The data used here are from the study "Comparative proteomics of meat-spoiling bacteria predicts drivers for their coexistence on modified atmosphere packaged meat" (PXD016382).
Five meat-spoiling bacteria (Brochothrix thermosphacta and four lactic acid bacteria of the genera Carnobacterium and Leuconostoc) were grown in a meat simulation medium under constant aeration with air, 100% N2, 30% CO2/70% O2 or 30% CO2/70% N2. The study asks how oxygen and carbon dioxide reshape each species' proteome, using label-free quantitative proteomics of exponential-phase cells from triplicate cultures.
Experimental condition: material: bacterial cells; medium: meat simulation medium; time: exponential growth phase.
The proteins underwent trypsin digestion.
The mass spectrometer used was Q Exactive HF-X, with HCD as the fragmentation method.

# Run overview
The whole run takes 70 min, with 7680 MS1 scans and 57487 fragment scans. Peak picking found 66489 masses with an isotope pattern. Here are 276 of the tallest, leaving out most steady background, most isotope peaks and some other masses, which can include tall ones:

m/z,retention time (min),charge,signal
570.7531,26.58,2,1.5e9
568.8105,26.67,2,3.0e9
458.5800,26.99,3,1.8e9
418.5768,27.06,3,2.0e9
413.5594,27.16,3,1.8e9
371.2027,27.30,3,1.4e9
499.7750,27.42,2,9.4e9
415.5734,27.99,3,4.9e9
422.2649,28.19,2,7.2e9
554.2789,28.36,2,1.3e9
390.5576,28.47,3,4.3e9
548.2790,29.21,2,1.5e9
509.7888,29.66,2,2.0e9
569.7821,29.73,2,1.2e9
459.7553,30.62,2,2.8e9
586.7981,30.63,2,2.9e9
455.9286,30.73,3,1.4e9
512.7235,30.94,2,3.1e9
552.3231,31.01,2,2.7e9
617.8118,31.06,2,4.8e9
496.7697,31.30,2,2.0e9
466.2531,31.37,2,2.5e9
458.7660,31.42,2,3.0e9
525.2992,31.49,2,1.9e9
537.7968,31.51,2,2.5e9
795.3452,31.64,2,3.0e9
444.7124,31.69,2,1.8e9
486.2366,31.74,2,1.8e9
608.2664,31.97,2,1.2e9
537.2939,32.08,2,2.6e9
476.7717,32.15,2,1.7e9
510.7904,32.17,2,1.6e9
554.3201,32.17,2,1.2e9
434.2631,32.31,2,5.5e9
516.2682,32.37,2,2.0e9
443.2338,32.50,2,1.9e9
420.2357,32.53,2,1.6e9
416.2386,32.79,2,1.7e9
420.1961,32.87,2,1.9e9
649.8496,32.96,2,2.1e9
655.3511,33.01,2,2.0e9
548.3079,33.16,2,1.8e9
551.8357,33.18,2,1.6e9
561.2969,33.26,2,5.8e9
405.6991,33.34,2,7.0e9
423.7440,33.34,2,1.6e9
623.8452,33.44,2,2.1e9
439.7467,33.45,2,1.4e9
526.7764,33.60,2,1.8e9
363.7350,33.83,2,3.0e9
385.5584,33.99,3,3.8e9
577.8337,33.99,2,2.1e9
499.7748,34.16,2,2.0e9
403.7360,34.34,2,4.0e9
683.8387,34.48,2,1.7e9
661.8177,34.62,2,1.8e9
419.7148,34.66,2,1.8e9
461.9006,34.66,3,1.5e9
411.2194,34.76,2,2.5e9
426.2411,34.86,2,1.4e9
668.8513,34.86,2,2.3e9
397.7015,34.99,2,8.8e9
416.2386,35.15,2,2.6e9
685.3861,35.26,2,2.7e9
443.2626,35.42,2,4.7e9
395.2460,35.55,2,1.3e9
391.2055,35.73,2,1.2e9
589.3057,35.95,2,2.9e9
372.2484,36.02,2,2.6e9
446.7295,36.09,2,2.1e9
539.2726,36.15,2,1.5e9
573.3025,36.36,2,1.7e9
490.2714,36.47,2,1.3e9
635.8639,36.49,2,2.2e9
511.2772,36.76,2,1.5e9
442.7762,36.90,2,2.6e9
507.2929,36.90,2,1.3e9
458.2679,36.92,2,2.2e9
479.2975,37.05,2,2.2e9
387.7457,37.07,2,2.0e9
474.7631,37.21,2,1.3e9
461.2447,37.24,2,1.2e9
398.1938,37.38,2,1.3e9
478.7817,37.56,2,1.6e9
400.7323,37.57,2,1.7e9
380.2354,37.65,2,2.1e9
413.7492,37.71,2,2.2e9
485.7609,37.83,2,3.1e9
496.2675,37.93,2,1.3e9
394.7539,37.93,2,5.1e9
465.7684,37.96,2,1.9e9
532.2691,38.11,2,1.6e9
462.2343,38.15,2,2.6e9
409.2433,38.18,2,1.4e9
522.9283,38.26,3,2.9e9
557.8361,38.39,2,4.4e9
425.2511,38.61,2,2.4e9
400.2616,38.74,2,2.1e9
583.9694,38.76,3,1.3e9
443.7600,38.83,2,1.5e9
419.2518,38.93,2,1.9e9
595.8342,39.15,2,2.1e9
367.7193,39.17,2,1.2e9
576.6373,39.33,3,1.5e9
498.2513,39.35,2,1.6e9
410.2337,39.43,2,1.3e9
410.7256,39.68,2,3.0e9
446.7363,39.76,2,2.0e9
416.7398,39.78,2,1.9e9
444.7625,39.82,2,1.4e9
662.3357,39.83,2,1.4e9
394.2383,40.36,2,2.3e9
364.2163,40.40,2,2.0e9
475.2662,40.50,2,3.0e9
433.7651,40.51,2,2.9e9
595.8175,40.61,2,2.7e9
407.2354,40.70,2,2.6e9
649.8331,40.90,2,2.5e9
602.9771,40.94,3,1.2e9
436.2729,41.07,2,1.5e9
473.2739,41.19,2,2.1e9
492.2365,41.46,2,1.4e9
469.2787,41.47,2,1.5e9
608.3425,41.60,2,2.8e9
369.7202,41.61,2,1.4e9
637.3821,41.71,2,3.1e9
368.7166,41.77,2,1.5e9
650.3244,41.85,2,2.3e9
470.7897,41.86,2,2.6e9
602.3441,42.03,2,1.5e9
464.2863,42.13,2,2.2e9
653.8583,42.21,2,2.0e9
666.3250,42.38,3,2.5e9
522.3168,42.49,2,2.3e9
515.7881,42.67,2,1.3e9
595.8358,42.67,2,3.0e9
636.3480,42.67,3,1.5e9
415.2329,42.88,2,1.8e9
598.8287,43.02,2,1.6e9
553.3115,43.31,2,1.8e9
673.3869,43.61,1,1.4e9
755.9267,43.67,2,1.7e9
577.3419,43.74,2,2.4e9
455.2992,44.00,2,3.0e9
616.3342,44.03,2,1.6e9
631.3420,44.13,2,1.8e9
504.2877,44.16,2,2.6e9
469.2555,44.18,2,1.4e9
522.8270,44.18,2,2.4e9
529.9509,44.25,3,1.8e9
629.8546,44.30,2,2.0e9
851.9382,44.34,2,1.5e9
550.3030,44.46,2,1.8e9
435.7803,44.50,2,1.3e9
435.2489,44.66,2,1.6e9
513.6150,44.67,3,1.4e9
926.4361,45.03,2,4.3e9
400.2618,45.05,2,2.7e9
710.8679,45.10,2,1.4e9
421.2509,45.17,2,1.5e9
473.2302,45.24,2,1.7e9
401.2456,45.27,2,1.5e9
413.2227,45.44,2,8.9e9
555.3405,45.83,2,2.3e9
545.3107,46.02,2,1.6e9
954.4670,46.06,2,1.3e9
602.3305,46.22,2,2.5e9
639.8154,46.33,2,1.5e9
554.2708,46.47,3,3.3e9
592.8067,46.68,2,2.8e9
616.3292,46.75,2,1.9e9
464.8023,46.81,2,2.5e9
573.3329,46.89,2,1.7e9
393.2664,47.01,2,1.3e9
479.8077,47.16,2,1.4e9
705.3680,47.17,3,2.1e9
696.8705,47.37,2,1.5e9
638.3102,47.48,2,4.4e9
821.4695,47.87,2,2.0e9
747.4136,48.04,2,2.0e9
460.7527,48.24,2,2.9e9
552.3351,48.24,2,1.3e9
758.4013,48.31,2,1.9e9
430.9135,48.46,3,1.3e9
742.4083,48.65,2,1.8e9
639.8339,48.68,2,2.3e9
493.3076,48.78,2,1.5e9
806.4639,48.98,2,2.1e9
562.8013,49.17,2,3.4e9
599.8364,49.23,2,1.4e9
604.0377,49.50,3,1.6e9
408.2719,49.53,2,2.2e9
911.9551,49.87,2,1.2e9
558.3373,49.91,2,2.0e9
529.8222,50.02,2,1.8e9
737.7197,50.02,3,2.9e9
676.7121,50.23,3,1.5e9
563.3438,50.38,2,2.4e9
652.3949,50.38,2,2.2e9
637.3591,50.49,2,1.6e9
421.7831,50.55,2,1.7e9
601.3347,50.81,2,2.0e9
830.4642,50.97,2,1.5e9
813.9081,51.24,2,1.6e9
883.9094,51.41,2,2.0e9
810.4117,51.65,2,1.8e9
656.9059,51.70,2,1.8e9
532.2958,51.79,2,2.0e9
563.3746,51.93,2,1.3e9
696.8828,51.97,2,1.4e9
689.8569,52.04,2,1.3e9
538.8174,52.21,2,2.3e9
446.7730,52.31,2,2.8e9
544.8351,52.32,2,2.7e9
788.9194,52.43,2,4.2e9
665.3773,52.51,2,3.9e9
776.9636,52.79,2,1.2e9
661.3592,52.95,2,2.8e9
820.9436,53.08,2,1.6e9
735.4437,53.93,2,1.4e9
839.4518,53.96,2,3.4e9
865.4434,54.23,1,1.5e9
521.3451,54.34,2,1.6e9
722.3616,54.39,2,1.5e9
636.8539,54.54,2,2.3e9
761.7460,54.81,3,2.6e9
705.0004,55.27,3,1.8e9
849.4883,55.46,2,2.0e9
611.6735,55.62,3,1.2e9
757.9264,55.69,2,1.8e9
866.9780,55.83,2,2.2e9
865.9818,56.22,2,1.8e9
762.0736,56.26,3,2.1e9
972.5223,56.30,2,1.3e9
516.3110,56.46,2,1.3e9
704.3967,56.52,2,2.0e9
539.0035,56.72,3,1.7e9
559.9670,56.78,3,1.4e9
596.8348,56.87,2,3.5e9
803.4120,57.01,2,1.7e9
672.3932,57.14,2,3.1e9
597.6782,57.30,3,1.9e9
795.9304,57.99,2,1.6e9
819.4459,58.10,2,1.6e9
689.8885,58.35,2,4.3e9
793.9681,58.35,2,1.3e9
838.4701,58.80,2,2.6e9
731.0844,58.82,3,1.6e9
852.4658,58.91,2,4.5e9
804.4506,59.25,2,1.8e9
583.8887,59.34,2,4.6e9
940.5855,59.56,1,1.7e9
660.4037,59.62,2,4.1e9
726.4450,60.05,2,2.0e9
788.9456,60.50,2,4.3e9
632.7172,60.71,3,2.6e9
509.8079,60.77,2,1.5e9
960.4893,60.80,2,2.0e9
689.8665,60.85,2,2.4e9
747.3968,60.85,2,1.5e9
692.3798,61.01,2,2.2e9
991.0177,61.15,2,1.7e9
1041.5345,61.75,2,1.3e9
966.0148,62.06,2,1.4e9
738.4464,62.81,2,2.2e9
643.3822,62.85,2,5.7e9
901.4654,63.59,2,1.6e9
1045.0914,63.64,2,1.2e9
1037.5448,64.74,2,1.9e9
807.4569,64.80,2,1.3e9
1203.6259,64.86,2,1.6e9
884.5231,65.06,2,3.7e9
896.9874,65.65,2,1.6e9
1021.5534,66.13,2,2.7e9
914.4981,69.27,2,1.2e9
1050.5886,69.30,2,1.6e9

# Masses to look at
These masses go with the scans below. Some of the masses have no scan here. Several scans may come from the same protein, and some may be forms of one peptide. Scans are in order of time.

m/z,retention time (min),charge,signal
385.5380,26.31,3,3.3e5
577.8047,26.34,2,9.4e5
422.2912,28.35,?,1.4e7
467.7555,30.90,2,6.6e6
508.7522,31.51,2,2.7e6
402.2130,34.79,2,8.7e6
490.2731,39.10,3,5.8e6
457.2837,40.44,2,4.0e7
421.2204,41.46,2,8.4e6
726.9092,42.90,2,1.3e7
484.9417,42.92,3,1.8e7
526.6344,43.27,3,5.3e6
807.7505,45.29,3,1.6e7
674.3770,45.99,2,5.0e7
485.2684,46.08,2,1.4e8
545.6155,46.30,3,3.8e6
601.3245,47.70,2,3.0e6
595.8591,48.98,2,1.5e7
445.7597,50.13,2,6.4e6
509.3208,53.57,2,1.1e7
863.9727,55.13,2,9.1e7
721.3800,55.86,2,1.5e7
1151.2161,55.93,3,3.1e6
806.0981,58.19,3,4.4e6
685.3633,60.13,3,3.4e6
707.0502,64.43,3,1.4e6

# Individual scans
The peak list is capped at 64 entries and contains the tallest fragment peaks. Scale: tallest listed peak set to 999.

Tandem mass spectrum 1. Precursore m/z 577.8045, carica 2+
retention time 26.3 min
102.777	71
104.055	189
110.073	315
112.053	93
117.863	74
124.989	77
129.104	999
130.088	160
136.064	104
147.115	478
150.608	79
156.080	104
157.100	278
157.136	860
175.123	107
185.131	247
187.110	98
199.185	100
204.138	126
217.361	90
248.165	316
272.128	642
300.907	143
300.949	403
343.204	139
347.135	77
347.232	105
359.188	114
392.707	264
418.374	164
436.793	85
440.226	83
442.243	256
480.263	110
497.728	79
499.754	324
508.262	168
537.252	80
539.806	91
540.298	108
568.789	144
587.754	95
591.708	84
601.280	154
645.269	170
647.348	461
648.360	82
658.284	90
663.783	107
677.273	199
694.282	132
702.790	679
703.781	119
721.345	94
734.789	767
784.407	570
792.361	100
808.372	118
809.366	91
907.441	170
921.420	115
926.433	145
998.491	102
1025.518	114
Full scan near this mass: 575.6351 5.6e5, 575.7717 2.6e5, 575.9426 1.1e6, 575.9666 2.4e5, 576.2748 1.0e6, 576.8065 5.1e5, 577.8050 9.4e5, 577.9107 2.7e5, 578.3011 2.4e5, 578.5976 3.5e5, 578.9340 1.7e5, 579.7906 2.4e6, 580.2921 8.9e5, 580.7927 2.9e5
Peak identities: 129.104 (a2), 272.128 (b3), 784.407 (y7), 147.115 (y1), 647.348 (y6), 499.754 (y9++), 248.165 (y2), 110.073 (Imm-H), 157.100 (b2), 392.707 (y7++), 442.243 (y8++), 907.441 (b9), 508.262 (b5), 130.088 (y1-NH3), 808.372 (b8), 480.263 (a5), 347.232 (y3)
Proposed peptides:
1) GVDVHGQDVTK	99%
From: Lin0512 family protein (CNY62_10595, A0A1D2LSB8)

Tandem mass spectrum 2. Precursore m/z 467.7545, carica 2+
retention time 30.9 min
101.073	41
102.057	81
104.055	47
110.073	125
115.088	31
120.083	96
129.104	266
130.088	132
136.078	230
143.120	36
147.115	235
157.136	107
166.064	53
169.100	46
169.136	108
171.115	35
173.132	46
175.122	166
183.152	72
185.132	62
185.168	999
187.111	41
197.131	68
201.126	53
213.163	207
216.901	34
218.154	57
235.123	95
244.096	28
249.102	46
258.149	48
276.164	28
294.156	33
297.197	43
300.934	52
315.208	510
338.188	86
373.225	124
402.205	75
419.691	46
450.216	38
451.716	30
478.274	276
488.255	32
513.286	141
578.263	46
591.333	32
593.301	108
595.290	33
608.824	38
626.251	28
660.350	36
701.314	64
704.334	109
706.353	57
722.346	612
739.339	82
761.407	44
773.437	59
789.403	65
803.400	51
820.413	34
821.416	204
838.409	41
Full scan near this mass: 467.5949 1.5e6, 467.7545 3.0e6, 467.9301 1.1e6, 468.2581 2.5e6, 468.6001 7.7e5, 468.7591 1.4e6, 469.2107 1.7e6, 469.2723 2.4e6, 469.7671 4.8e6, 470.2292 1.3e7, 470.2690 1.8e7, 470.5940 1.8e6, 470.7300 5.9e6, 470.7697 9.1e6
Peak identities: 185.168 (a2), 722.346 (y6), 315.208 (y3), 478.274 (y4), 129.104 (y1-H2O), 147.115 (y1), 136.078 (Imm-Y), 213.163 (b2), 821.416 (y7), 130.088 (y1-NH3), 704.334 (y6-H2O), 593.301 (y5), 102.057 (Imm-E), 402.205 (y7-H2O++), 218.154 (y2), 201.126 (y2-NH3), 803.400 (y7-H2O), 169.100 (int(PA)), 297.197 (y3-H2O)
Proposed peptides:
1) LVEDYPAK	99%
From: Putative metabolite dehydrogenase, NAD-binding (BTBSAS_180029, A0A2X0RZZ7)

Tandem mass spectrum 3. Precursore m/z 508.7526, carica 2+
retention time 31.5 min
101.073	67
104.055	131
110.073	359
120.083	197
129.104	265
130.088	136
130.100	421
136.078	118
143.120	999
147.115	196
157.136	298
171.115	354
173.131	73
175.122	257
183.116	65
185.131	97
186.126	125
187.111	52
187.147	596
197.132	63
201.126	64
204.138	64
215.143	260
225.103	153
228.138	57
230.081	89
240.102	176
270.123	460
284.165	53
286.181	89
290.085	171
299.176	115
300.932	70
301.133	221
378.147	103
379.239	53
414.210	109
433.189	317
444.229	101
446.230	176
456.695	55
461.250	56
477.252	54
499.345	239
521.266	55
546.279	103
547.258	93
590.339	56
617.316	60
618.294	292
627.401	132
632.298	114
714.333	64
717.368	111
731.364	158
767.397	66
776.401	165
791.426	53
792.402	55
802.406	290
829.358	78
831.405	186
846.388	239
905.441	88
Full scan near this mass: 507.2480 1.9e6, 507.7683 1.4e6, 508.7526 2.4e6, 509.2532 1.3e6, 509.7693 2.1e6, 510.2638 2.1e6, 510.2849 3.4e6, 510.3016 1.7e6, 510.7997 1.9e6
Peak identities: 143.120 (a2), 270.123 (y2), 110.073 (Imm-H), 171.115 (b2), 433.189 (y3), 846.388 (y7), 731.364 (y6), 136.078 (Imm-Y), 299.176 (int(NAI)), 546.279 (y4), 829.358 (y7-NH3), 714.333 (y6-NH3), 617.316 (y5)
Proposed peptides:
1) AVDNAIYHN	98%
From: Lin0512 family protein (CNY62_10595, A0A1D2LSB8)

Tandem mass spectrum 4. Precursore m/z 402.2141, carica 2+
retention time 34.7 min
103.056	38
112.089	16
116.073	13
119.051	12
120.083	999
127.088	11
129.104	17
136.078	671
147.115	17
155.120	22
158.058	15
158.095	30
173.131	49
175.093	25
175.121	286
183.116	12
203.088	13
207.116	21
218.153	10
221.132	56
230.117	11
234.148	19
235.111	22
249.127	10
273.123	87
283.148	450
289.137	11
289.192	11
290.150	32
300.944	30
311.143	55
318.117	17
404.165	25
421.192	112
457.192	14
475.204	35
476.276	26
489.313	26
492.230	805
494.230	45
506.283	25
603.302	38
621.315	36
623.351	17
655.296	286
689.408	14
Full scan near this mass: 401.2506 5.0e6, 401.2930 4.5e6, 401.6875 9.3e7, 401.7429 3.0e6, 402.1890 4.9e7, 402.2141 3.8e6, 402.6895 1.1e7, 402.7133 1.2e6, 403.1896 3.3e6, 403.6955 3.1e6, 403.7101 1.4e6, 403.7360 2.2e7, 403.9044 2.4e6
Peak identities: 234.148 (y2), 147.115 (y1), 129.104 (y1-H2O), 457.192 (b4)
Proposed peptides:
1) TMHSISK	90%
From: Deoxyribonucleoside regulator (BTBSAS_70117, A0A2X0Q4M9)

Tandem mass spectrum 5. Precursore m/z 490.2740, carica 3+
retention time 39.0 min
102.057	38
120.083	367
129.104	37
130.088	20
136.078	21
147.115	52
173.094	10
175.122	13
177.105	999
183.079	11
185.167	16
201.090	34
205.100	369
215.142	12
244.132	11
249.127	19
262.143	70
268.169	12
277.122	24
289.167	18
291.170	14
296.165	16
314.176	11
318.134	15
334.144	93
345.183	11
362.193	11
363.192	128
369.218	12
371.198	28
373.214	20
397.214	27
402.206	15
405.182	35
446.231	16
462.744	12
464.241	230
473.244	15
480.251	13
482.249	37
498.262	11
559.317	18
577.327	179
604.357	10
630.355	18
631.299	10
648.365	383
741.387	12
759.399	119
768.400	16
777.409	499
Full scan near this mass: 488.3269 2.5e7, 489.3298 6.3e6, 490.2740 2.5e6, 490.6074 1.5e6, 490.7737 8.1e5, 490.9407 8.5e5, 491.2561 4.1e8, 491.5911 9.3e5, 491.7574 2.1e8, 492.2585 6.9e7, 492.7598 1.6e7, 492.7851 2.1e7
Peak identities: 147.115 (y1), 373.214 (y3), 130.088 (y1-NH3), 604.357 (y11++)
Proposed peptides:
1) GGM[Oxidation]VTTHGIIIPEK	60%
From: Lin0512 family protein (CNY62_10595, A0A1D2LSB8), if the peptide is right

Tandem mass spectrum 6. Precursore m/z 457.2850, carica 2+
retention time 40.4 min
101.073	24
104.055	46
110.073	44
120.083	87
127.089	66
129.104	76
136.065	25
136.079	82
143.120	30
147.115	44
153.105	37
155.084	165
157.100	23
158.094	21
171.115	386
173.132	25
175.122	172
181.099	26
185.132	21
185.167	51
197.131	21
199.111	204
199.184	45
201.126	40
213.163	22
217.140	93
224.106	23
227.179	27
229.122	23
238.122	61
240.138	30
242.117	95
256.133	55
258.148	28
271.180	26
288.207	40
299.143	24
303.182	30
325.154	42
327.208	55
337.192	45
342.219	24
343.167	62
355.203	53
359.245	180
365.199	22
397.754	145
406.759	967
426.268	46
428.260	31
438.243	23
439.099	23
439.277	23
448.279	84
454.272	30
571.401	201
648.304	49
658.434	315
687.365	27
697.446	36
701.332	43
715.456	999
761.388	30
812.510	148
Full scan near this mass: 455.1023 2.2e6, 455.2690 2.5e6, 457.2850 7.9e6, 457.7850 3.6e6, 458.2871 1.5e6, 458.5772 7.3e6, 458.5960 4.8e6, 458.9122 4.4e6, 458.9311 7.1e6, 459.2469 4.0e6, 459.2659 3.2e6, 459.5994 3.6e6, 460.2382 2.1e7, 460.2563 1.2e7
Peak identities: nothing assigned
Proposed peptides: unknown

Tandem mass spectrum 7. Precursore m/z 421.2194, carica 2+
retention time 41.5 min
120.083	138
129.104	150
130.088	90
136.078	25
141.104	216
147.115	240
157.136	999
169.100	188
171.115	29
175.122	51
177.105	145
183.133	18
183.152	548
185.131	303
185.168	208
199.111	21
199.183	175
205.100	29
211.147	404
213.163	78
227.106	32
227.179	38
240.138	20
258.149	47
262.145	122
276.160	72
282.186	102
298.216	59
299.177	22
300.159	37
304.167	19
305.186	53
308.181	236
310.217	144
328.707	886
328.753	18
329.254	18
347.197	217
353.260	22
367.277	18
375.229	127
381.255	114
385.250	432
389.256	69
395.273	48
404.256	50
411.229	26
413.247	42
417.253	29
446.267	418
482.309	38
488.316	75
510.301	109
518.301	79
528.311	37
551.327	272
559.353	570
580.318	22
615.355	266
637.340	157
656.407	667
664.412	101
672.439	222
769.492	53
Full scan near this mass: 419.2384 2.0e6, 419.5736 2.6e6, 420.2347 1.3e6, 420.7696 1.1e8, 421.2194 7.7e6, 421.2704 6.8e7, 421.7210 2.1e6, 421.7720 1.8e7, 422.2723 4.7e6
Peak identities: nothing assigned
Proposed peptides: unassigned

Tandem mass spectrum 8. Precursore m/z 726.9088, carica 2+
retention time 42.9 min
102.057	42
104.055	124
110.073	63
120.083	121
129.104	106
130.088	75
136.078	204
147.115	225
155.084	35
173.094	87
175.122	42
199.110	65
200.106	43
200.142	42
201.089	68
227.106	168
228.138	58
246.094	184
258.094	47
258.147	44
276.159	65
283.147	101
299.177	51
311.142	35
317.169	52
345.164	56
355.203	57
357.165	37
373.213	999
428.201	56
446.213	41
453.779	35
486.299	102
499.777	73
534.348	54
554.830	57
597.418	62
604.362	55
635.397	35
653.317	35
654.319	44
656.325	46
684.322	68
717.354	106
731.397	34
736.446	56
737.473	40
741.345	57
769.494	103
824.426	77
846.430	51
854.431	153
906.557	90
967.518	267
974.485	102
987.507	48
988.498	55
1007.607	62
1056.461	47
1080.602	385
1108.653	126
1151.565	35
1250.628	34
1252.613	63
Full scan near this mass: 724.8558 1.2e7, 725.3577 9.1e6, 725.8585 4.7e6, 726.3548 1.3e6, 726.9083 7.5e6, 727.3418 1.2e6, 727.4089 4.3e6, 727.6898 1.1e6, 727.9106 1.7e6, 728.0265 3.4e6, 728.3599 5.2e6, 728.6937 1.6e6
Peak identities: 373.213 (y3), 1080.602 (b11), 967.518 (b10), 147.115 (y1), 246.094 (b3), 227.106 (int(PE)), 854.431 (b9), 1108.653 (y10), 104.055 (Imm-M), 129.104 (y1-H2O), 769.494 (y7), 486.299 (y4), 906.557 (y8), 130.088 (y1-NH3), 684.322 (b7), 276.159 (y2), 199.110 (int(PE-CO)), 110.073 (Imm-H), 1007.607 (y9), 741.345 (b8), 355.203 (y3-H2O), 554.830 (y10++), 428.201 (b5-H2O), 345.164 (b4), 604.362 (y11++), 317.169 (a4), 656.325 (a7), 258.147 (y2-H2O), 102.057 (Imm-E), 446.213 (b5), 453.779 (y8++)
Proposed peptides:
1) GGMVTTHGIIIPEK	99%
From: Lin0512 family protein (CNY62_10595, A0A1D2LSB8)

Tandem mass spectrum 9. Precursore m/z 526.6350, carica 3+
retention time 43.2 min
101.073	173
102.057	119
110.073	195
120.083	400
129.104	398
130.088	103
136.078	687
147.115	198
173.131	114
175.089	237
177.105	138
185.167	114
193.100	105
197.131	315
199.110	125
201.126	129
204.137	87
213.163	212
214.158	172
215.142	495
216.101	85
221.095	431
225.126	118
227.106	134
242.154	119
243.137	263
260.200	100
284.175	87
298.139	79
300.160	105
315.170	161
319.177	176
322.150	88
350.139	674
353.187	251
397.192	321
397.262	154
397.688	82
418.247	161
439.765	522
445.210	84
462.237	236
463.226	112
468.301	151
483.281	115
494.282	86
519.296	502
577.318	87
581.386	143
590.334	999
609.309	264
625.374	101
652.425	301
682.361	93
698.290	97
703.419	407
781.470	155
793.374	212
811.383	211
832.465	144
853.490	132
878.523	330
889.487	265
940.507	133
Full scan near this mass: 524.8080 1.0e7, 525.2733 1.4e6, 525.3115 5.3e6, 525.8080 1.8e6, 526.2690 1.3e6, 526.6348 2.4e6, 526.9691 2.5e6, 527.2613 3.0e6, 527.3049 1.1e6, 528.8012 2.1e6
Peak identities: 439.765 (y8++), 129.104 (y1-H2O), 878.523 (y8), 652.425 (y6), 353.187 (b3-NH3), 147.115 (y1), 110.073 (Imm-H), 101.073 (a1), 214.158 (a2), 781.470 (y7), 397.262 (y3), 468.301 (y4), 581.386 (y5), 242.154 (b2), 102.057 (Imm-E), 225.126 (b2-NH3), 483.281 (y9++), 130.088 (y1-NH3), 260.200 (y2), 682.361 (b7-H2O), 494.282 (b5-H2O)
Proposed peptides:
1) QLQAATSPEALAHLK	99%
From: MFS transporter (CNY62_11115, A0A1D2KWD8)

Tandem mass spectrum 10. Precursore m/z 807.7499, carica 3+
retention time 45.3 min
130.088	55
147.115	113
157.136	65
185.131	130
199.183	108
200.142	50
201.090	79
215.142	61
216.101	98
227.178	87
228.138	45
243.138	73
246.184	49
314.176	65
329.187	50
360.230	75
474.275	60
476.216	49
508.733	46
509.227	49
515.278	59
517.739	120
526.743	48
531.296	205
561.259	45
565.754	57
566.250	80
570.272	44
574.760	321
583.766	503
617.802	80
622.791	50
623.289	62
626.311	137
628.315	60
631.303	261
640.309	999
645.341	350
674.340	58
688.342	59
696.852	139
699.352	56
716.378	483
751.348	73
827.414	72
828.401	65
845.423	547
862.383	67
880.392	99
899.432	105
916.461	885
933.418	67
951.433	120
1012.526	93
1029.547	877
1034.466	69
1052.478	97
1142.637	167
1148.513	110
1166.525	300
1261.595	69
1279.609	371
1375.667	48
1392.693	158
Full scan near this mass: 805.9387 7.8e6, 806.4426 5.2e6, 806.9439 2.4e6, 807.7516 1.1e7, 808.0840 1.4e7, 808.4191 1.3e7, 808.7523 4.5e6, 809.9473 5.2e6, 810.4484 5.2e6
Peak identities: 640.309 (b11++), 916.461 (y9), 1029.547 (y10), 845.423 (y8), 583.766 (b10++), 716.378 (y7), 1279.609 (b11), 645.341 (y6), 574.760 (b10-H2O++), 1166.525 (b10), 631.303 (b11-H2O++), 531.296 (y5), 1142.637 (y11), 1392.693 (b12), 696.852 (b12++), 185.131 (int(IA)), 517.739 (b9-H2O++), 951.433 (b8), 147.115 (y1), 1148.513 (b10-H2O), 199.183 (int(LI-CO)), 899.432 (y9-NH3), 880.392 (b7), 216.101 (int(TN)), 1052.478 (b9), 1012.526 (y10-NH3), 227.178 (int(LI)), 201.090 (int(EA)), 360.230 (y3), 751.348 (b6), 243.138 (b2), 827.414 (y8-H2O), 1261.595 (b11-H2O), 1034.466 (b9-H2O), 862.383 (b7-H2O), 933.418 (b8-H2O), 828.401 (y8-NH3), 157.136 (int(IA-CO)), 314.176 (int(IAE)), 623.289 (b5), 215.142 (a2), 628.315 (y6-NH3), 474.275 (y4), 688.342 (b12-NH3++), 515.278 (y10++), 699.352 (y7-NH3), 130.088 (y1-NH3), 200.142 (int(NL-CO)), 329.187 (int(TNL)), 246.184 (y2), 476.216 (b8++), 526.743 (b9++), 1375.667 (b12-NH3), 228.138 (int(NL))
Proposed peptides:
1) ELENHQEATNLIIAEANGNNVK	99%
From: Thioredoxin (CNY62_03225, A0A1D2L707)

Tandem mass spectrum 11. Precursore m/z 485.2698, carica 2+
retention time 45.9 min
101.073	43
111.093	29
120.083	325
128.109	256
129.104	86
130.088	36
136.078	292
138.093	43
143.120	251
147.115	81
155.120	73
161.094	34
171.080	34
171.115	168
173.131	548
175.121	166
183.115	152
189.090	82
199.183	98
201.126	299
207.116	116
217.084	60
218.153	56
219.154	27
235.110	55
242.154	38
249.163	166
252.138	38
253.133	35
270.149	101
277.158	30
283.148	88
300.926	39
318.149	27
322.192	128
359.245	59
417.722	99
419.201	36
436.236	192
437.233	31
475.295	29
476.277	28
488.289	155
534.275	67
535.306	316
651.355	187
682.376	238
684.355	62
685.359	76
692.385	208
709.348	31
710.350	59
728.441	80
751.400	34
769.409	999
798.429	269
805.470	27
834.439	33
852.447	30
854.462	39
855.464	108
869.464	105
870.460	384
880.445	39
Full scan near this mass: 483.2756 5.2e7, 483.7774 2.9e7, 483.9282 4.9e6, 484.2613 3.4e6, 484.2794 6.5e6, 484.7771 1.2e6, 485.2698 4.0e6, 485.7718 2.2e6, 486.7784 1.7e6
Peak identities: 769.409 (y6), 173.131 (a2), 870.460 (y7), 120.083 (Imm-F), 535.306 (y4), 201.126 (b2), 682.376 (y5), 436.236 (y3), 175.121 (y1), 183.115 (b2-H2O), 322.192 (y2), 207.116 (int(SF-CO)), 270.149 (b3-H2O), 189.090 (int(TS)), 235.110 (int(SF)), 161.094 (int(TS-CO)), 751.400 (y6-H2O), 171.080 (int(TS-H2O)), 852.447 (y7-H2O)
Proposed peptides:
1) VTSFVNFR	99%
From: Thioredoxin (CNY62_03225, A0A1D2L707)

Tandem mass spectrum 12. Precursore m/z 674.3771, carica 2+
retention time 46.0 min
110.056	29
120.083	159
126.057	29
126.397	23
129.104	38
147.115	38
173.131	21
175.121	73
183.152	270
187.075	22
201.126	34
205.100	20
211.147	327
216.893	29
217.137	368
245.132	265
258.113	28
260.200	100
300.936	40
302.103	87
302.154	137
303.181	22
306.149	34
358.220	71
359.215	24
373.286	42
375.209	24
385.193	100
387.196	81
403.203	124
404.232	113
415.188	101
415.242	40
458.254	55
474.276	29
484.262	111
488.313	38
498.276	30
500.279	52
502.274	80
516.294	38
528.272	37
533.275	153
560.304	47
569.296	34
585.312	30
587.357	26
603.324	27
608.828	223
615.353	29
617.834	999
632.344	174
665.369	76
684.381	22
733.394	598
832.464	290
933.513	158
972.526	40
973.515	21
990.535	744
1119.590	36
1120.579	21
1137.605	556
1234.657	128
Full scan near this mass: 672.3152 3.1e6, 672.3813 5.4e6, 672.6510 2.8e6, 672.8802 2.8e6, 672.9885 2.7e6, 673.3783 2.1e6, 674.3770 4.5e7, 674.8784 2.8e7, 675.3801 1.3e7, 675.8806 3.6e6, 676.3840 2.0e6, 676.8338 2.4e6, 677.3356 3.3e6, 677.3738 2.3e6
Peak identities: 617.834 (y11++), 990.535 (y9), 733.394 (y6), 1137.605 (y10), 217.137 (int(PF-CO)), 211.147 (b2), 832.464 (y7), 183.152 (a2), 245.132 (int(PF)), 608.828 (y11-H2O++), 632.344 (y5), 120.083 (Imm-F), 933.513 (y8), 533.275 (y4), 302.154 (int(PFG)), 1234.657 (y11), 403.203 (int(PFGT)), 404.232 (y3), 502.274 (int(PFGTV)), 665.369 (prec-H2O++), 175.121 (y1), 358.220 (b3), 458.254 (y8-H2O++), 560.304 (y10-H2O++), 972.526 (y9-H2O), 415.242 (b4), 516.294 (b5), 1119.590 (y10-H2O), 306.149 (int(FGT)), 201.126 (int(TV)), 498.276 (b5-H2O), 615.353 (b6), 603.324 (int(PFGTVT)), 303.181 (y2), 1120.579 (y10-NH3), 973.515 (y9-NH3), 173.131 (int(TV-CO)), 205.100 (int(FG))
Proposed peptides:
1) IPFGTVTVETQR	99%
From: Lin0512 family protein (CNY62_10595, A0A1D2LSB8)

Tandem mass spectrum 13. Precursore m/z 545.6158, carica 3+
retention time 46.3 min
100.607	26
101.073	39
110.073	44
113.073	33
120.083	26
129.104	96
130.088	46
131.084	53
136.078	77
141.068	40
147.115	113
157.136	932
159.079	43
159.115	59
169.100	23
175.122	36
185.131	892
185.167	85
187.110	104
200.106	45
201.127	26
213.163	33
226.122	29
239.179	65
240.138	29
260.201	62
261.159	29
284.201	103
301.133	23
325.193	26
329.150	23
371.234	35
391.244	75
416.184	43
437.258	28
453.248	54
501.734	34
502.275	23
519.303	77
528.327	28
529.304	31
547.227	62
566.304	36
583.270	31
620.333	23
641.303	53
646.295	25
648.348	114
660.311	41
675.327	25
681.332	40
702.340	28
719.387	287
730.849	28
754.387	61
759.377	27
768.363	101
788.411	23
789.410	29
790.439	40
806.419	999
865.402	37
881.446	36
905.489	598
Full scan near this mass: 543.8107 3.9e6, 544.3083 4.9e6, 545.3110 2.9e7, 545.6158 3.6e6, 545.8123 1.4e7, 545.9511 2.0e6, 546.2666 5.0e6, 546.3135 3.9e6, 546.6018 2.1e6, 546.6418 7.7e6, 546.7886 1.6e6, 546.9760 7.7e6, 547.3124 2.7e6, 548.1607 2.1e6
Peak identities: 768.363 (y6), 136.078 (Imm-Y), 754.387 (b6), 641.303 (b5), 681.332 (y5), 881.446 (y7), 175.122 (y1), 566.304 (y4), 437.258 (y3)
Proposed peptides:
1) KYDAYILSDEVYR	90%
From: Aminotransferase (BTBSAS_250014, A0A2X0S2I4)
Probable co-eluting peptide: ALVSAEQMLK (2+, m/z 545.31): 147.115 (y1), 185.131 (b2), 260.201 (y2), 284.201 (b3), 371.234 (b4), 391.244 (y3), 519.303 (y4), 648.348 (y5), 719.387 (y6), 806.419 (y7), 905.489 (y8)

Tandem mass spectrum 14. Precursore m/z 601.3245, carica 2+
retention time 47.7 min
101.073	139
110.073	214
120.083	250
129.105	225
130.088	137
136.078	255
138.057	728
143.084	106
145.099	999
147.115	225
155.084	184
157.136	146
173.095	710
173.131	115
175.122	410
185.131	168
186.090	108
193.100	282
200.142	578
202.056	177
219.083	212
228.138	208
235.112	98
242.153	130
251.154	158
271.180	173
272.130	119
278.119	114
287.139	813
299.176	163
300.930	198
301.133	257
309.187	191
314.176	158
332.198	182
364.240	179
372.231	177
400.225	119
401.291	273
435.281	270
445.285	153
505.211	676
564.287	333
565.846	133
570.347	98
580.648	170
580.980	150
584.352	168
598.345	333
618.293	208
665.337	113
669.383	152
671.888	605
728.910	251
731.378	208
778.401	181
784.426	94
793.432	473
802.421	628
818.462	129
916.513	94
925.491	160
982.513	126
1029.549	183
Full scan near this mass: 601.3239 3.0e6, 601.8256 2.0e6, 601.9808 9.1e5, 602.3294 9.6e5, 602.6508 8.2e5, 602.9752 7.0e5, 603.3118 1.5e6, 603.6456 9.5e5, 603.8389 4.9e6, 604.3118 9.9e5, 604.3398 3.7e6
Peak identities: 287.139 (b2), 802.421 (y7), 301.133 (y5-NH3++), 129.105 (y1-H2O), 147.115 (y1), 731.378 (y6), 618.293 (y5), 372.231 (a3), 584.352 (b5), 101.073 (Imm-Q), 130.088 (y1-NH3), 400.225 (b3)
Proposed peptides:
1) [Acetyl]-MIIALNDNQK	98%
From: Competence protein (C122C_0944, A0A9Q3XTJ5, Leuconostoc gasicomitatum)

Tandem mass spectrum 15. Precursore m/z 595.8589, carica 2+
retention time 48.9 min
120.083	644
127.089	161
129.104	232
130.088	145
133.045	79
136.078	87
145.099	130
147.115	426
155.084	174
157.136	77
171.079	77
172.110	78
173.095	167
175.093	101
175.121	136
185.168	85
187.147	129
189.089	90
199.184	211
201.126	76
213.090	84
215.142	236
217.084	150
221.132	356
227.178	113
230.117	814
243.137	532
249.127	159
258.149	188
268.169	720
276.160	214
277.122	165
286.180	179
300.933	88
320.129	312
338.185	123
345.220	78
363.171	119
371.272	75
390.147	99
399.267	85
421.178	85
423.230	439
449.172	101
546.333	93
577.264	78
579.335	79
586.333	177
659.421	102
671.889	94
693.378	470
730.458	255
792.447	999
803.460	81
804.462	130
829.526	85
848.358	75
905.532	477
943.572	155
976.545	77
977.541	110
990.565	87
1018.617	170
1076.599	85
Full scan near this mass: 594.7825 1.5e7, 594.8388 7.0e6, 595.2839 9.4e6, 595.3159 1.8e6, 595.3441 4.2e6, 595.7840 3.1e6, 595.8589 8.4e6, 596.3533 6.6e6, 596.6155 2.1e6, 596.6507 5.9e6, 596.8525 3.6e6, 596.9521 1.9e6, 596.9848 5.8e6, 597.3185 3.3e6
Peak identities: 792.447 (y6), 268.169 (b3-H2O), 905.532 (y7), 693.378 (y5), 286.180 (b3), 155.084 (b2-H2O), 1018.617 (y8), 173.095 (b2), 175.121 (y1), 145.099 (a2), 338.185 (y2), 136.078 (Imm-Y), 399.267 (b4), 579.335 (y4), 371.272 (a4)
Proposed peptides:
1) ATLIVNQLYR	99%
From: Uncharacterized protein (BTBSAS_10152, A0A2X0QBR7)

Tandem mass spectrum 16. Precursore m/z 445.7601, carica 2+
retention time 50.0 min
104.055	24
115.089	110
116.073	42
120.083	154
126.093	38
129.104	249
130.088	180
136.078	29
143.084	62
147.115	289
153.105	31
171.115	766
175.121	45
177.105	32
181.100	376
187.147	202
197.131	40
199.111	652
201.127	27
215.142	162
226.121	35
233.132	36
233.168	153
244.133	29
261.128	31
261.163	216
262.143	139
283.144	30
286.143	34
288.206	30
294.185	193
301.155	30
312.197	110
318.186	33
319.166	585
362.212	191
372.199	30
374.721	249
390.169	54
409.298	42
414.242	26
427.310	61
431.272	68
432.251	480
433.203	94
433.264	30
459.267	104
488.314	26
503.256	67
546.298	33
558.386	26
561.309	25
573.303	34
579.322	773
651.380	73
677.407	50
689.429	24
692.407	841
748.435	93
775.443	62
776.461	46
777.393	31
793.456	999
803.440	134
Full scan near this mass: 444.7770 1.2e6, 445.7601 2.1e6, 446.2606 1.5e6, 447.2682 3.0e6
Peak identities: 793.456 (y7), 692.407 (y6), 579.322 (y5), 171.115 (a2), 199.111 (b2), 319.166 (y3), 432.251 (y4), 181.100 (b2-H2O), 147.115 (y1), 129.104 (y1-H2O), 261.163 (int(IF)), 187.147 (int(TI-CO)), 294.185 (b3-H2O), 362.212 (int(TIF)), 130.088 (y1-NH3), 215.142 (int(TI)), 120.083 (Imm-F), 233.168 (int(IF-CO)), 262.143 (y2), 312.197 (b3), 459.267 (b4), 431.272 (a4), 775.443 (y7-H2O), 197.131 (int(TI-H2O)), 286.143 (int(IGD)), 318.186 (int(FIG)), 301.155 (y3-H2O), 244.133 (y2-H2O), 414.242 (y4-H2O), 561.309 (y5-H2O)
Proposed peptides:
1) PTIFIGDK	99%
From: Thioredoxin (CNY62_03225, A0A1D2L707)

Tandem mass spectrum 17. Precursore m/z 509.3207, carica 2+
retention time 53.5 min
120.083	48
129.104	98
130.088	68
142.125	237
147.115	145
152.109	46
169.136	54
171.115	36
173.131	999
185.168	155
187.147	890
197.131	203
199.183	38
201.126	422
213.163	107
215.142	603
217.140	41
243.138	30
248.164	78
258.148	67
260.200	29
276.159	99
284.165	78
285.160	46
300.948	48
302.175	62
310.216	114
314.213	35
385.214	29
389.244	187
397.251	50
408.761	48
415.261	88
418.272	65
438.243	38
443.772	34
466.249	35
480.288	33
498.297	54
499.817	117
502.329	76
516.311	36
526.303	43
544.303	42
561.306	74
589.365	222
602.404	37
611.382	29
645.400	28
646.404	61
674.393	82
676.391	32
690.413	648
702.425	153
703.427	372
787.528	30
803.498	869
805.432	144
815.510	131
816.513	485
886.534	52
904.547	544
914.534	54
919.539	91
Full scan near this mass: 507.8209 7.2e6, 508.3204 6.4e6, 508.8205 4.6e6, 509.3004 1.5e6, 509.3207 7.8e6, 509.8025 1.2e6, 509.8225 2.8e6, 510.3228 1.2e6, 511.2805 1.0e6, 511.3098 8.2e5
Peak identities: 173.131 (int(SI-CO)), 187.147 (a2), 803.498 (y7), 690.413 (y6), 215.142 (b2), 904.547 (y8), 201.126 (int(SI)), 589.365 (y5), 197.131 (b2-H2O), 389.244 (y3), 147.115 (y1), 310.216 (b3-H2O), 276.159 (y2), 129.104 (y1-H2O), 415.261 (int(ITSI)), 284.165 (int(ITS-H2O)), 502.329 (y4), 130.088 (y1-NH3), 258.148 (y2-H2O), 302.175 (int(ITS)), 498.297 (b5-H2O), 886.534 (y8-H2O), 516.311 (b5), 314.213 (int(SIL)), 443.772 (y8-H2O++), 243.138 (int(LE)), 611.382 (b6-H2O)
Proposed peptides:
1) ITITSILEK	99%
From: Putative metabolite dehydrogenase, NAD-binding (BTBSAS_180029, A0A2X0RZZ7)

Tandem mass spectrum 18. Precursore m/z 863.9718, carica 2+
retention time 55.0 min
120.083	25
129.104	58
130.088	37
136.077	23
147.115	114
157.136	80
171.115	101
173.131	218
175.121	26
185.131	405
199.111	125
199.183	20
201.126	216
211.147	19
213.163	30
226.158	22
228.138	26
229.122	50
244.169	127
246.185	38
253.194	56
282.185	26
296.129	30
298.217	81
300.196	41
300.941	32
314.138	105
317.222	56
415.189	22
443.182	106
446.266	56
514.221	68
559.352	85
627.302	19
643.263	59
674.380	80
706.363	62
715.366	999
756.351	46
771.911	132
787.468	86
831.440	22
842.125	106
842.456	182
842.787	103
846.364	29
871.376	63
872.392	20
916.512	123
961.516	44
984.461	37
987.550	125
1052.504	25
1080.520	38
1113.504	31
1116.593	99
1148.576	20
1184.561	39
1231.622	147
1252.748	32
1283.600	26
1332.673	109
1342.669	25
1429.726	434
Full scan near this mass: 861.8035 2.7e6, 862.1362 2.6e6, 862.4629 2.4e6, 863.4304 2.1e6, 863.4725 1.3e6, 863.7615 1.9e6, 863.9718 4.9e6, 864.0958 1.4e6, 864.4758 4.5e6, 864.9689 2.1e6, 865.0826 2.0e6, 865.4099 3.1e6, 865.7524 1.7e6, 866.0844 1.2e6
Peak identities: 715.366 (y13++), 1429.726 (y13), 185.131 (b2), 201.126 (int(LD-CO)), 1231.622 (y11), 771.911 (y14++), 987.550 (y9), 199.111 (int(PT)), 916.512 (y8), 147.115 (y1), 1332.673 (y12), 443.182 (int(PTDE)), 314.138 (int(PTD)), 171.115 (int(AV)), 1116.593 (y10), 787.468 (y7), 559.352 (y5), 298.217 (b3), 674.380 (y6), 157.136 (a2), 514.221 (int(PTDEA)), 706.363 (y13-H2O++), 643.263 (int(PTDEAE)), 129.104 (y1-H2O), 446.266 (y4), 317.222 (y3), 229.122 (int(LD)), 300.196 (y3-NH3), 246.185 (y2), 130.088 (y1-NH3), 296.129 (int(PTD-H2O)), 282.185 (int(AIP)), 211.147 (int(IP))
Proposed peptides:
1) LAIPTDEAELDIEAVK	99%
From: Lin0512 family protein (CNY62_10595, A0A1D2LSB8)

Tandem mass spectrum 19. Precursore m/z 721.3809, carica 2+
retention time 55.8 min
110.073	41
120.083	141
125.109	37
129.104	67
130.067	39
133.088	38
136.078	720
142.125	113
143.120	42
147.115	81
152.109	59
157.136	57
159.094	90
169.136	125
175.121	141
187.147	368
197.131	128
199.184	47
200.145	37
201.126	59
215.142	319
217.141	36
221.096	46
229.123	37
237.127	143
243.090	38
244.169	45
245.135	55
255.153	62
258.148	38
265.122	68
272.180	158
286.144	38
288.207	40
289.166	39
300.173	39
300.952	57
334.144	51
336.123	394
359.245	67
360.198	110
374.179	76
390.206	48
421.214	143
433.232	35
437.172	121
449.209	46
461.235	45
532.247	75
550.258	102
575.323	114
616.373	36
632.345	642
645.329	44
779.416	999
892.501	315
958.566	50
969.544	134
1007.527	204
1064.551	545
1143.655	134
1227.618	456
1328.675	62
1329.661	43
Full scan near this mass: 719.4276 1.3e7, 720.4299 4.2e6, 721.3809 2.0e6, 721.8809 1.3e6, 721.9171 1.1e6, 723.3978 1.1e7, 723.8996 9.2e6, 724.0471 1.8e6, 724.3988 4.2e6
Peak identities: 779.416 (y7), 136.078 (Imm-Y), 632.345 (y6), 1064.551 (y10), 1227.618 (y11), 336.123 (int(YGD)), 187.147 (a2), 215.142 (b2), 892.501 (y8), 1007.527 (y9), 237.127 (int(TY-CO)), 175.121 (y1), 120.083 (Imm-F), 197.131 (b2-H2O), 437.172 (int(TYGD)), 575.323 (y5), 360.198 (b3-H2O), 550.258 (b5), 532.247 (b5-H2O), 265.122 (int(TY)), 359.245 (y3), 1328.675 (y12), 201.126 (int(DI-CO)), 221.096 (int(YG)), 449.209 (int(YGDI)), 645.329 (b6-H2O), 288.207 (y2), 286.144 (int(GDI)), 229.123 (int(DI))
Proposed peptides:
1) LTYGDIFGSEALR	99%
From: Aminotransferase (BTBSAS_250014, A0A2X0S2I4)
Probable co-eluting peptide: WLGQTLQLINEK (2+, m/z 721.91): 147.115 (y1), 300.173 (b2), 390.206 (y3), 616.373 (y5), 958.566 (y8), 1143.655 (y10)

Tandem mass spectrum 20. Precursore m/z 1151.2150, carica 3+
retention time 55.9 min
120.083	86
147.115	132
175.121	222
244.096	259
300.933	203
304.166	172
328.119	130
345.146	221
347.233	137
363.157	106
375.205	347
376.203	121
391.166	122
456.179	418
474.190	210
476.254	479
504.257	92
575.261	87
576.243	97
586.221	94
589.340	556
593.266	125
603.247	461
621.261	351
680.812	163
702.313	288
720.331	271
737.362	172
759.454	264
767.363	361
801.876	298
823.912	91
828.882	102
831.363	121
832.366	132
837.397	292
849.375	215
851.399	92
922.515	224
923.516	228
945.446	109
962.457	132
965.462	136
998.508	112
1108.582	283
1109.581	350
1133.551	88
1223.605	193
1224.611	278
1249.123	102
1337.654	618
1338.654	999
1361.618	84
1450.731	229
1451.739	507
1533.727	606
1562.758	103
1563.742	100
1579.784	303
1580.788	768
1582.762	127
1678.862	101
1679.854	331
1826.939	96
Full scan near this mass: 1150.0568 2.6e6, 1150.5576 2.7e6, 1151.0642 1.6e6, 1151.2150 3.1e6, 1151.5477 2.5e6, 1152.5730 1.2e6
Peak identities: 1533.727 (y13), 767.363 (y13++), 801.876 (b15++), 837.397 (b16++), 737.362 (b14++), 680.812 (b13++), 347.233 (y3), 965.462 (y8), 147.115 (y1), 828.882 (b16-NH3++), 823.912 (y14++)
Proposed peptides:
1) AVDNAIYHNSM[Oxidation]AGIEAMLPNEDLNNMC[Carbamidomethyl]VTVK isolated at M+1	85%
From: Lin0512 family protein (CNY62_10595, A0A1D2LSB8)

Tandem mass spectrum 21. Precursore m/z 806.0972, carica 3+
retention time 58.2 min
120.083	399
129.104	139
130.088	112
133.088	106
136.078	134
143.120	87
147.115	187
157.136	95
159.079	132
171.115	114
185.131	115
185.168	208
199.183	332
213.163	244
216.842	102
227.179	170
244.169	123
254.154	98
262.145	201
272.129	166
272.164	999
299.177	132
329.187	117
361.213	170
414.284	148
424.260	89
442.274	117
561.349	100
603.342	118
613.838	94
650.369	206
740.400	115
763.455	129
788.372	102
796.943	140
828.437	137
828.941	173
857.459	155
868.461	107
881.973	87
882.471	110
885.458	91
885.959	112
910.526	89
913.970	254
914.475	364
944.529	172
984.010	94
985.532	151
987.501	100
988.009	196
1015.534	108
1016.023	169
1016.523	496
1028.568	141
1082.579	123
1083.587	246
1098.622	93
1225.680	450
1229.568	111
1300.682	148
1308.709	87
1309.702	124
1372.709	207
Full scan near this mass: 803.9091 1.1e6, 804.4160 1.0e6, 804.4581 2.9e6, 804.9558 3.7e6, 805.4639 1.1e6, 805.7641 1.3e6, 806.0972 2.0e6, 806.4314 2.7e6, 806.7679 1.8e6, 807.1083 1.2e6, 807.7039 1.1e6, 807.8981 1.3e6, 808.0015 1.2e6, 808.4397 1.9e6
Peak identities: 272.164 (b3), 1016.523 (y19++ isotope), 1225.680 (y10), 120.083 (Imm-F), 914.475 (y17++ isotope), 199.183 (int(IL-CO)), 913.970 (y17++), 213.163 (int(IV)), 185.168 (int(IV-CO)), 1372.709 (y11), 262.145 (y2), 988.009 (y18++ isotope), 147.115 (y1), 828.941 (y14++ isotope), 227.179 (int(IL)), 361.213 (y3), 1016.023 (y19++), 857.459 (b10), 129.104 (y1-H2O), 828.437 (y14++), 159.079 (b2), 1309.702 (y11-CH4SO isotope), 244.169 (a3), 603.342 (y5), 442.274 (b5), 740.400 (y6), 171.115 (int(GI)), 130.088 (y1-NH3), 885.959 (y16++ isotope), 882.471 (y17-CH4SO++ isotope), 1015.534 (y8), 868.461 (y7), 987.501 (y18++), 254.154 (b3-H2O), 984.010 (y19-CH4SO++), 885.458 (y16++), 424.260 (b5-H2O), 143.120 (int(GI-CO)), 881.973 (y17-CH4SO++), 1308.709 (y11-CH4SO)
Proposed peptides:
1) TGILGFGGGPSVM[Oxidation]PLFQHEIVDK isolated at M+1	99%
From: Chromate transporter (chrB, A0A1D2LU85)

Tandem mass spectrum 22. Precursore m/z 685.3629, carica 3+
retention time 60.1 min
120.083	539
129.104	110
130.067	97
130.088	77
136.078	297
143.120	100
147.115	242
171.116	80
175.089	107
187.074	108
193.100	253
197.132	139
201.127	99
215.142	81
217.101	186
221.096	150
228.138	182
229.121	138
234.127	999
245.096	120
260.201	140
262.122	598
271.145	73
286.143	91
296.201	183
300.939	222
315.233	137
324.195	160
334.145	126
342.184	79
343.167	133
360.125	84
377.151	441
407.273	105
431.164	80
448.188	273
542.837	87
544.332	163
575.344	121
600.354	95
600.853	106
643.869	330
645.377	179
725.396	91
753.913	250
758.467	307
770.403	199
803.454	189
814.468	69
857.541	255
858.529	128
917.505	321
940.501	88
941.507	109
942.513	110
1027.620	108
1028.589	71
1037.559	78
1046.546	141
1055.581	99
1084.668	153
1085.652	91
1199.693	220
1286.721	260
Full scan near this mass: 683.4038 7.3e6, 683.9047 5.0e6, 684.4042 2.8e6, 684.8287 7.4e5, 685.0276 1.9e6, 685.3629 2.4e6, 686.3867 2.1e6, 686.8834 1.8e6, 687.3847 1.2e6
Peak identities: 234.127 (a2), 262.122 (b2), 120.083 (Imm-F), 377.151 (b3), 643.869 (y12++), 758.467 (y6), 136.078 (Imm-Y), 448.188 (b4), 1286.721 (y12), 857.541 (y7), 193.100 (int(GY-CO)), 753.913 (y14++), 147.115 (y1), 1199.693 (y11), 803.454 (y15++), 228.138 (int(AVG)), 645.377 (y5), 544.332 (y4), 1084.668 (y10), 221.096 (int(GY)), 260.201 (y2), 197.132 (int(LT-H2O)), 343.167 (int(DAVG)), 334.145 (int(FDA)), 245.096 (b2-NH3), 129.104 (y1-H2O), 187.074 (int(DA)), 600.853 (y11++ isotope), 407.273 (y3), 143.120 (int(AV-CO)), 600.354 (y11++), 286.143 (int(DAV)), 725.396 (y13++), 542.837 (y10++), 360.125 (b3-NH3), 215.142 (int(LT)), 171.116 (int(AV)), 431.164 (b4-NH3), 130.088 (y1-NH3)
Proposed peptides:
1) NFDAVGYSN[Deamidated]GGLVLTHFLK isolated at M+1	90%
From: Alpha/beta hydrolase (CNY62_03750, A0A1D2JTM7)

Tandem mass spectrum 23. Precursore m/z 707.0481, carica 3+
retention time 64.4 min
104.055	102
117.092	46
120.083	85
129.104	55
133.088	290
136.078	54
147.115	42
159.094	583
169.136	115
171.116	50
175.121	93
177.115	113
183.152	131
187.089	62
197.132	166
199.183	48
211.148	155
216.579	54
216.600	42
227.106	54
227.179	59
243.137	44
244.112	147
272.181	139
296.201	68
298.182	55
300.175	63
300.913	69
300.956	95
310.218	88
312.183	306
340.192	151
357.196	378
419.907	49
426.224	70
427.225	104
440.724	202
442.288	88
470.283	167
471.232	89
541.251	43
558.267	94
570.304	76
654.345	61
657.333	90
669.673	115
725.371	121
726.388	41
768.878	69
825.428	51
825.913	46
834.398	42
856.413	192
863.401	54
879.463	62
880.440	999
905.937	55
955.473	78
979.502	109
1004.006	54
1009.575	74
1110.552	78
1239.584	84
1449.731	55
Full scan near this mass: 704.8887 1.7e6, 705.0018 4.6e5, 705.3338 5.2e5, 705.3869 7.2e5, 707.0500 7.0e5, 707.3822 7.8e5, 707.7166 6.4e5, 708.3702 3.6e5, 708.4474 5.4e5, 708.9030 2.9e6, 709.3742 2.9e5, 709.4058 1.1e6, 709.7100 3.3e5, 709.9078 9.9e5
Peak identities: 880.440 (y7), 159.094 (Imm-W), 357.196 (b3), 312.183 (y2), 440.724 (y7++), 470.283 (b4), 197.132 (int(VP)), 211.148 (int(PI)), 340.192 (int(PIE)), 244.112 (int(GW)), 272.181 (int(WI-CO)), 183.152 (int(PI-CO)), 725.371 (y12++), 169.136 (int(VP-CO)), 979.502 (y8), 427.225 (int(SPIE)), 104.055 (Imm-M), 175.121 (y1), 471.232 (int(PIEM)), 442.288 (a4), 1239.584 (y10), 1110.552 (y9), 570.304 (int(PIEMV)), 1009.575 (b9), 426.224 (y3), 768.878 (y13++), 300.175 (int(WI)), 654.345 (y5), 227.179 (int(II)), 1449.731 (y12), 863.401 (y7-NH3), 227.106 (int(PE)), 825.428 (y14++), 171.116 (b2), 199.183 (int(II-CO)), 243.137 (int(IE)), 541.251 (y4)
Proposed peptides:
1) IGWIISPIEMVPELN[Deamidated]NHR	90%
2) IGWIISPIEMVPELNN[Deamidated]HR	10%
The peaks do not settle the modification site.
From: Aminotransferase (BTBSAS_250014, A0A2X0S2I4)

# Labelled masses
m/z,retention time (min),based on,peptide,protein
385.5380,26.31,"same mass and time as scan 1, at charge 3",GVDVHGQDVTK,Lin0512 family protein (A0A1D2LSB8)
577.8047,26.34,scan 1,GVDVHGQDVTK,Lin0512 family protein (A0A1D2LSB8)
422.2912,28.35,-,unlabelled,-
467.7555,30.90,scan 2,LVEDYPAK,"Putative metabolite dehydrogenase, NAD-binding (A0A2X0RZZ7)"
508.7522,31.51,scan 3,AVDNAIYHN,Lin0512 family protein (A0A1D2LSB8)
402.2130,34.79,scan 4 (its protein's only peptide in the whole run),TMHSISK,Deoxyribonucleoside regulator (A0A2X0Q4M9) (rests on one peptide)
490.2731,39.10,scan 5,GGM[Oxidation]VTTHGIIIPEK (uncertain),"Lin0512 family protein (A0A1D2LSB8), if the peptide is right"
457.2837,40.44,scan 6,unlabelled,-
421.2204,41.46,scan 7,unlabelled,-
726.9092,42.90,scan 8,GGMVTTHGIIIPEK,Lin0512 family protein (A0A1D2LSB8)
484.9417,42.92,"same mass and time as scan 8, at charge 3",GGMVTTHGIIIPEK,Lin0512 family protein (A0A1D2LSB8)
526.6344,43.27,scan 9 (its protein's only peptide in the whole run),QLQAATSPEALAHLK,MFS transporter (A0A1D2KWD8) (rests on one peptide)
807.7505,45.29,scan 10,ELENHQEATNLIIAEANGNNVK,Thioredoxin (A0A1D2L707)
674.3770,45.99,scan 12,IPFGTVTVETQR,Lin0512 family protein (A0A1D2LSB8)
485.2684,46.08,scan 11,VTSFVNFR,Thioredoxin (A0A1D2L707)
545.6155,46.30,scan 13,KYDAYILSDEVYR,Aminotransferase (A0A2X0S2I4)
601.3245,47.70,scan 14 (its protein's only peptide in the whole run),[Acetyl]-MIIALNDNQK,Competence protein (A0A9Q3XTJ5) (rests on one peptide)
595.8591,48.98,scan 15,ATLIVNQLYR,Uncharacterized protein (A0A2X0QBR7)
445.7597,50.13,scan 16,PTIFIGDK,Thioredoxin (A0A1D2L707)
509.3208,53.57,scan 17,ITITSILEK,"Putative metabolite dehydrogenase, NAD-binding (A0A2X0RZZ7)"
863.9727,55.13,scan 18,LAIPTDEAELDIEAVK,Lin0512 family protein (A0A1D2LSB8)
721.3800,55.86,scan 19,LTYGDIFGSEALR,Aminotransferase (A0A2X0S2I4)
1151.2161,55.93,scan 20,AVDNAIYHNSM[Oxidation]AGIEAMLPNEDLNNMC[Carbamidomethyl]VTVK isolated at M+1,Lin0512 family protein (A0A1D2LSB8)
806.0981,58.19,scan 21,TGILGFGGGPSVM[Oxidation]PLFQHEIVDK isolated at M+1,chrB
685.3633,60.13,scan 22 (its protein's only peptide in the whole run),NFDAVGYSN[Deamidated]GGLVLTHFLK isolated at M+1,Alpha/beta hydrolase (A0A1D2JTM7) (rests on one peptide)
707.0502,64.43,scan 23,IGWIISPIEMVPELN[Deamidated]NHR (site uncertain),Aminotransferase (A0A2X0S2I4)

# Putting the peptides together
- Scans 1, 3, 8, 12, 18 and 20: 6 peptides of Lin0512 family protein (CNY62_10595, A0A1D2LSB8). These scans cover residues 12-22, 27-73 and 76-101 of its 119 residues. Scan 5 may belong here too.
- Scans 2 and 17: 2 peptides of Putative metabolite dehydrogenase, NAD-binding (BTBSAS_180029, A0A2X0RZZ7). These scans cover residues 42-49 and 65-73 of its 255 residues.
- Scans 10, 11 and 16: 3 peptides of Thioredoxin (CNY62_03225, A0A1D2L707). These scans cover residues 22-29, 118-139 and 142-149 of its 171 residues.
- Scans 13, 19 and 23: 3 peptides of Aminotransferase (BTBSAS_250014, A0A2X0S2I4). These scans cover residues 55-67, 183-195 and 232-249 of its 373 residues.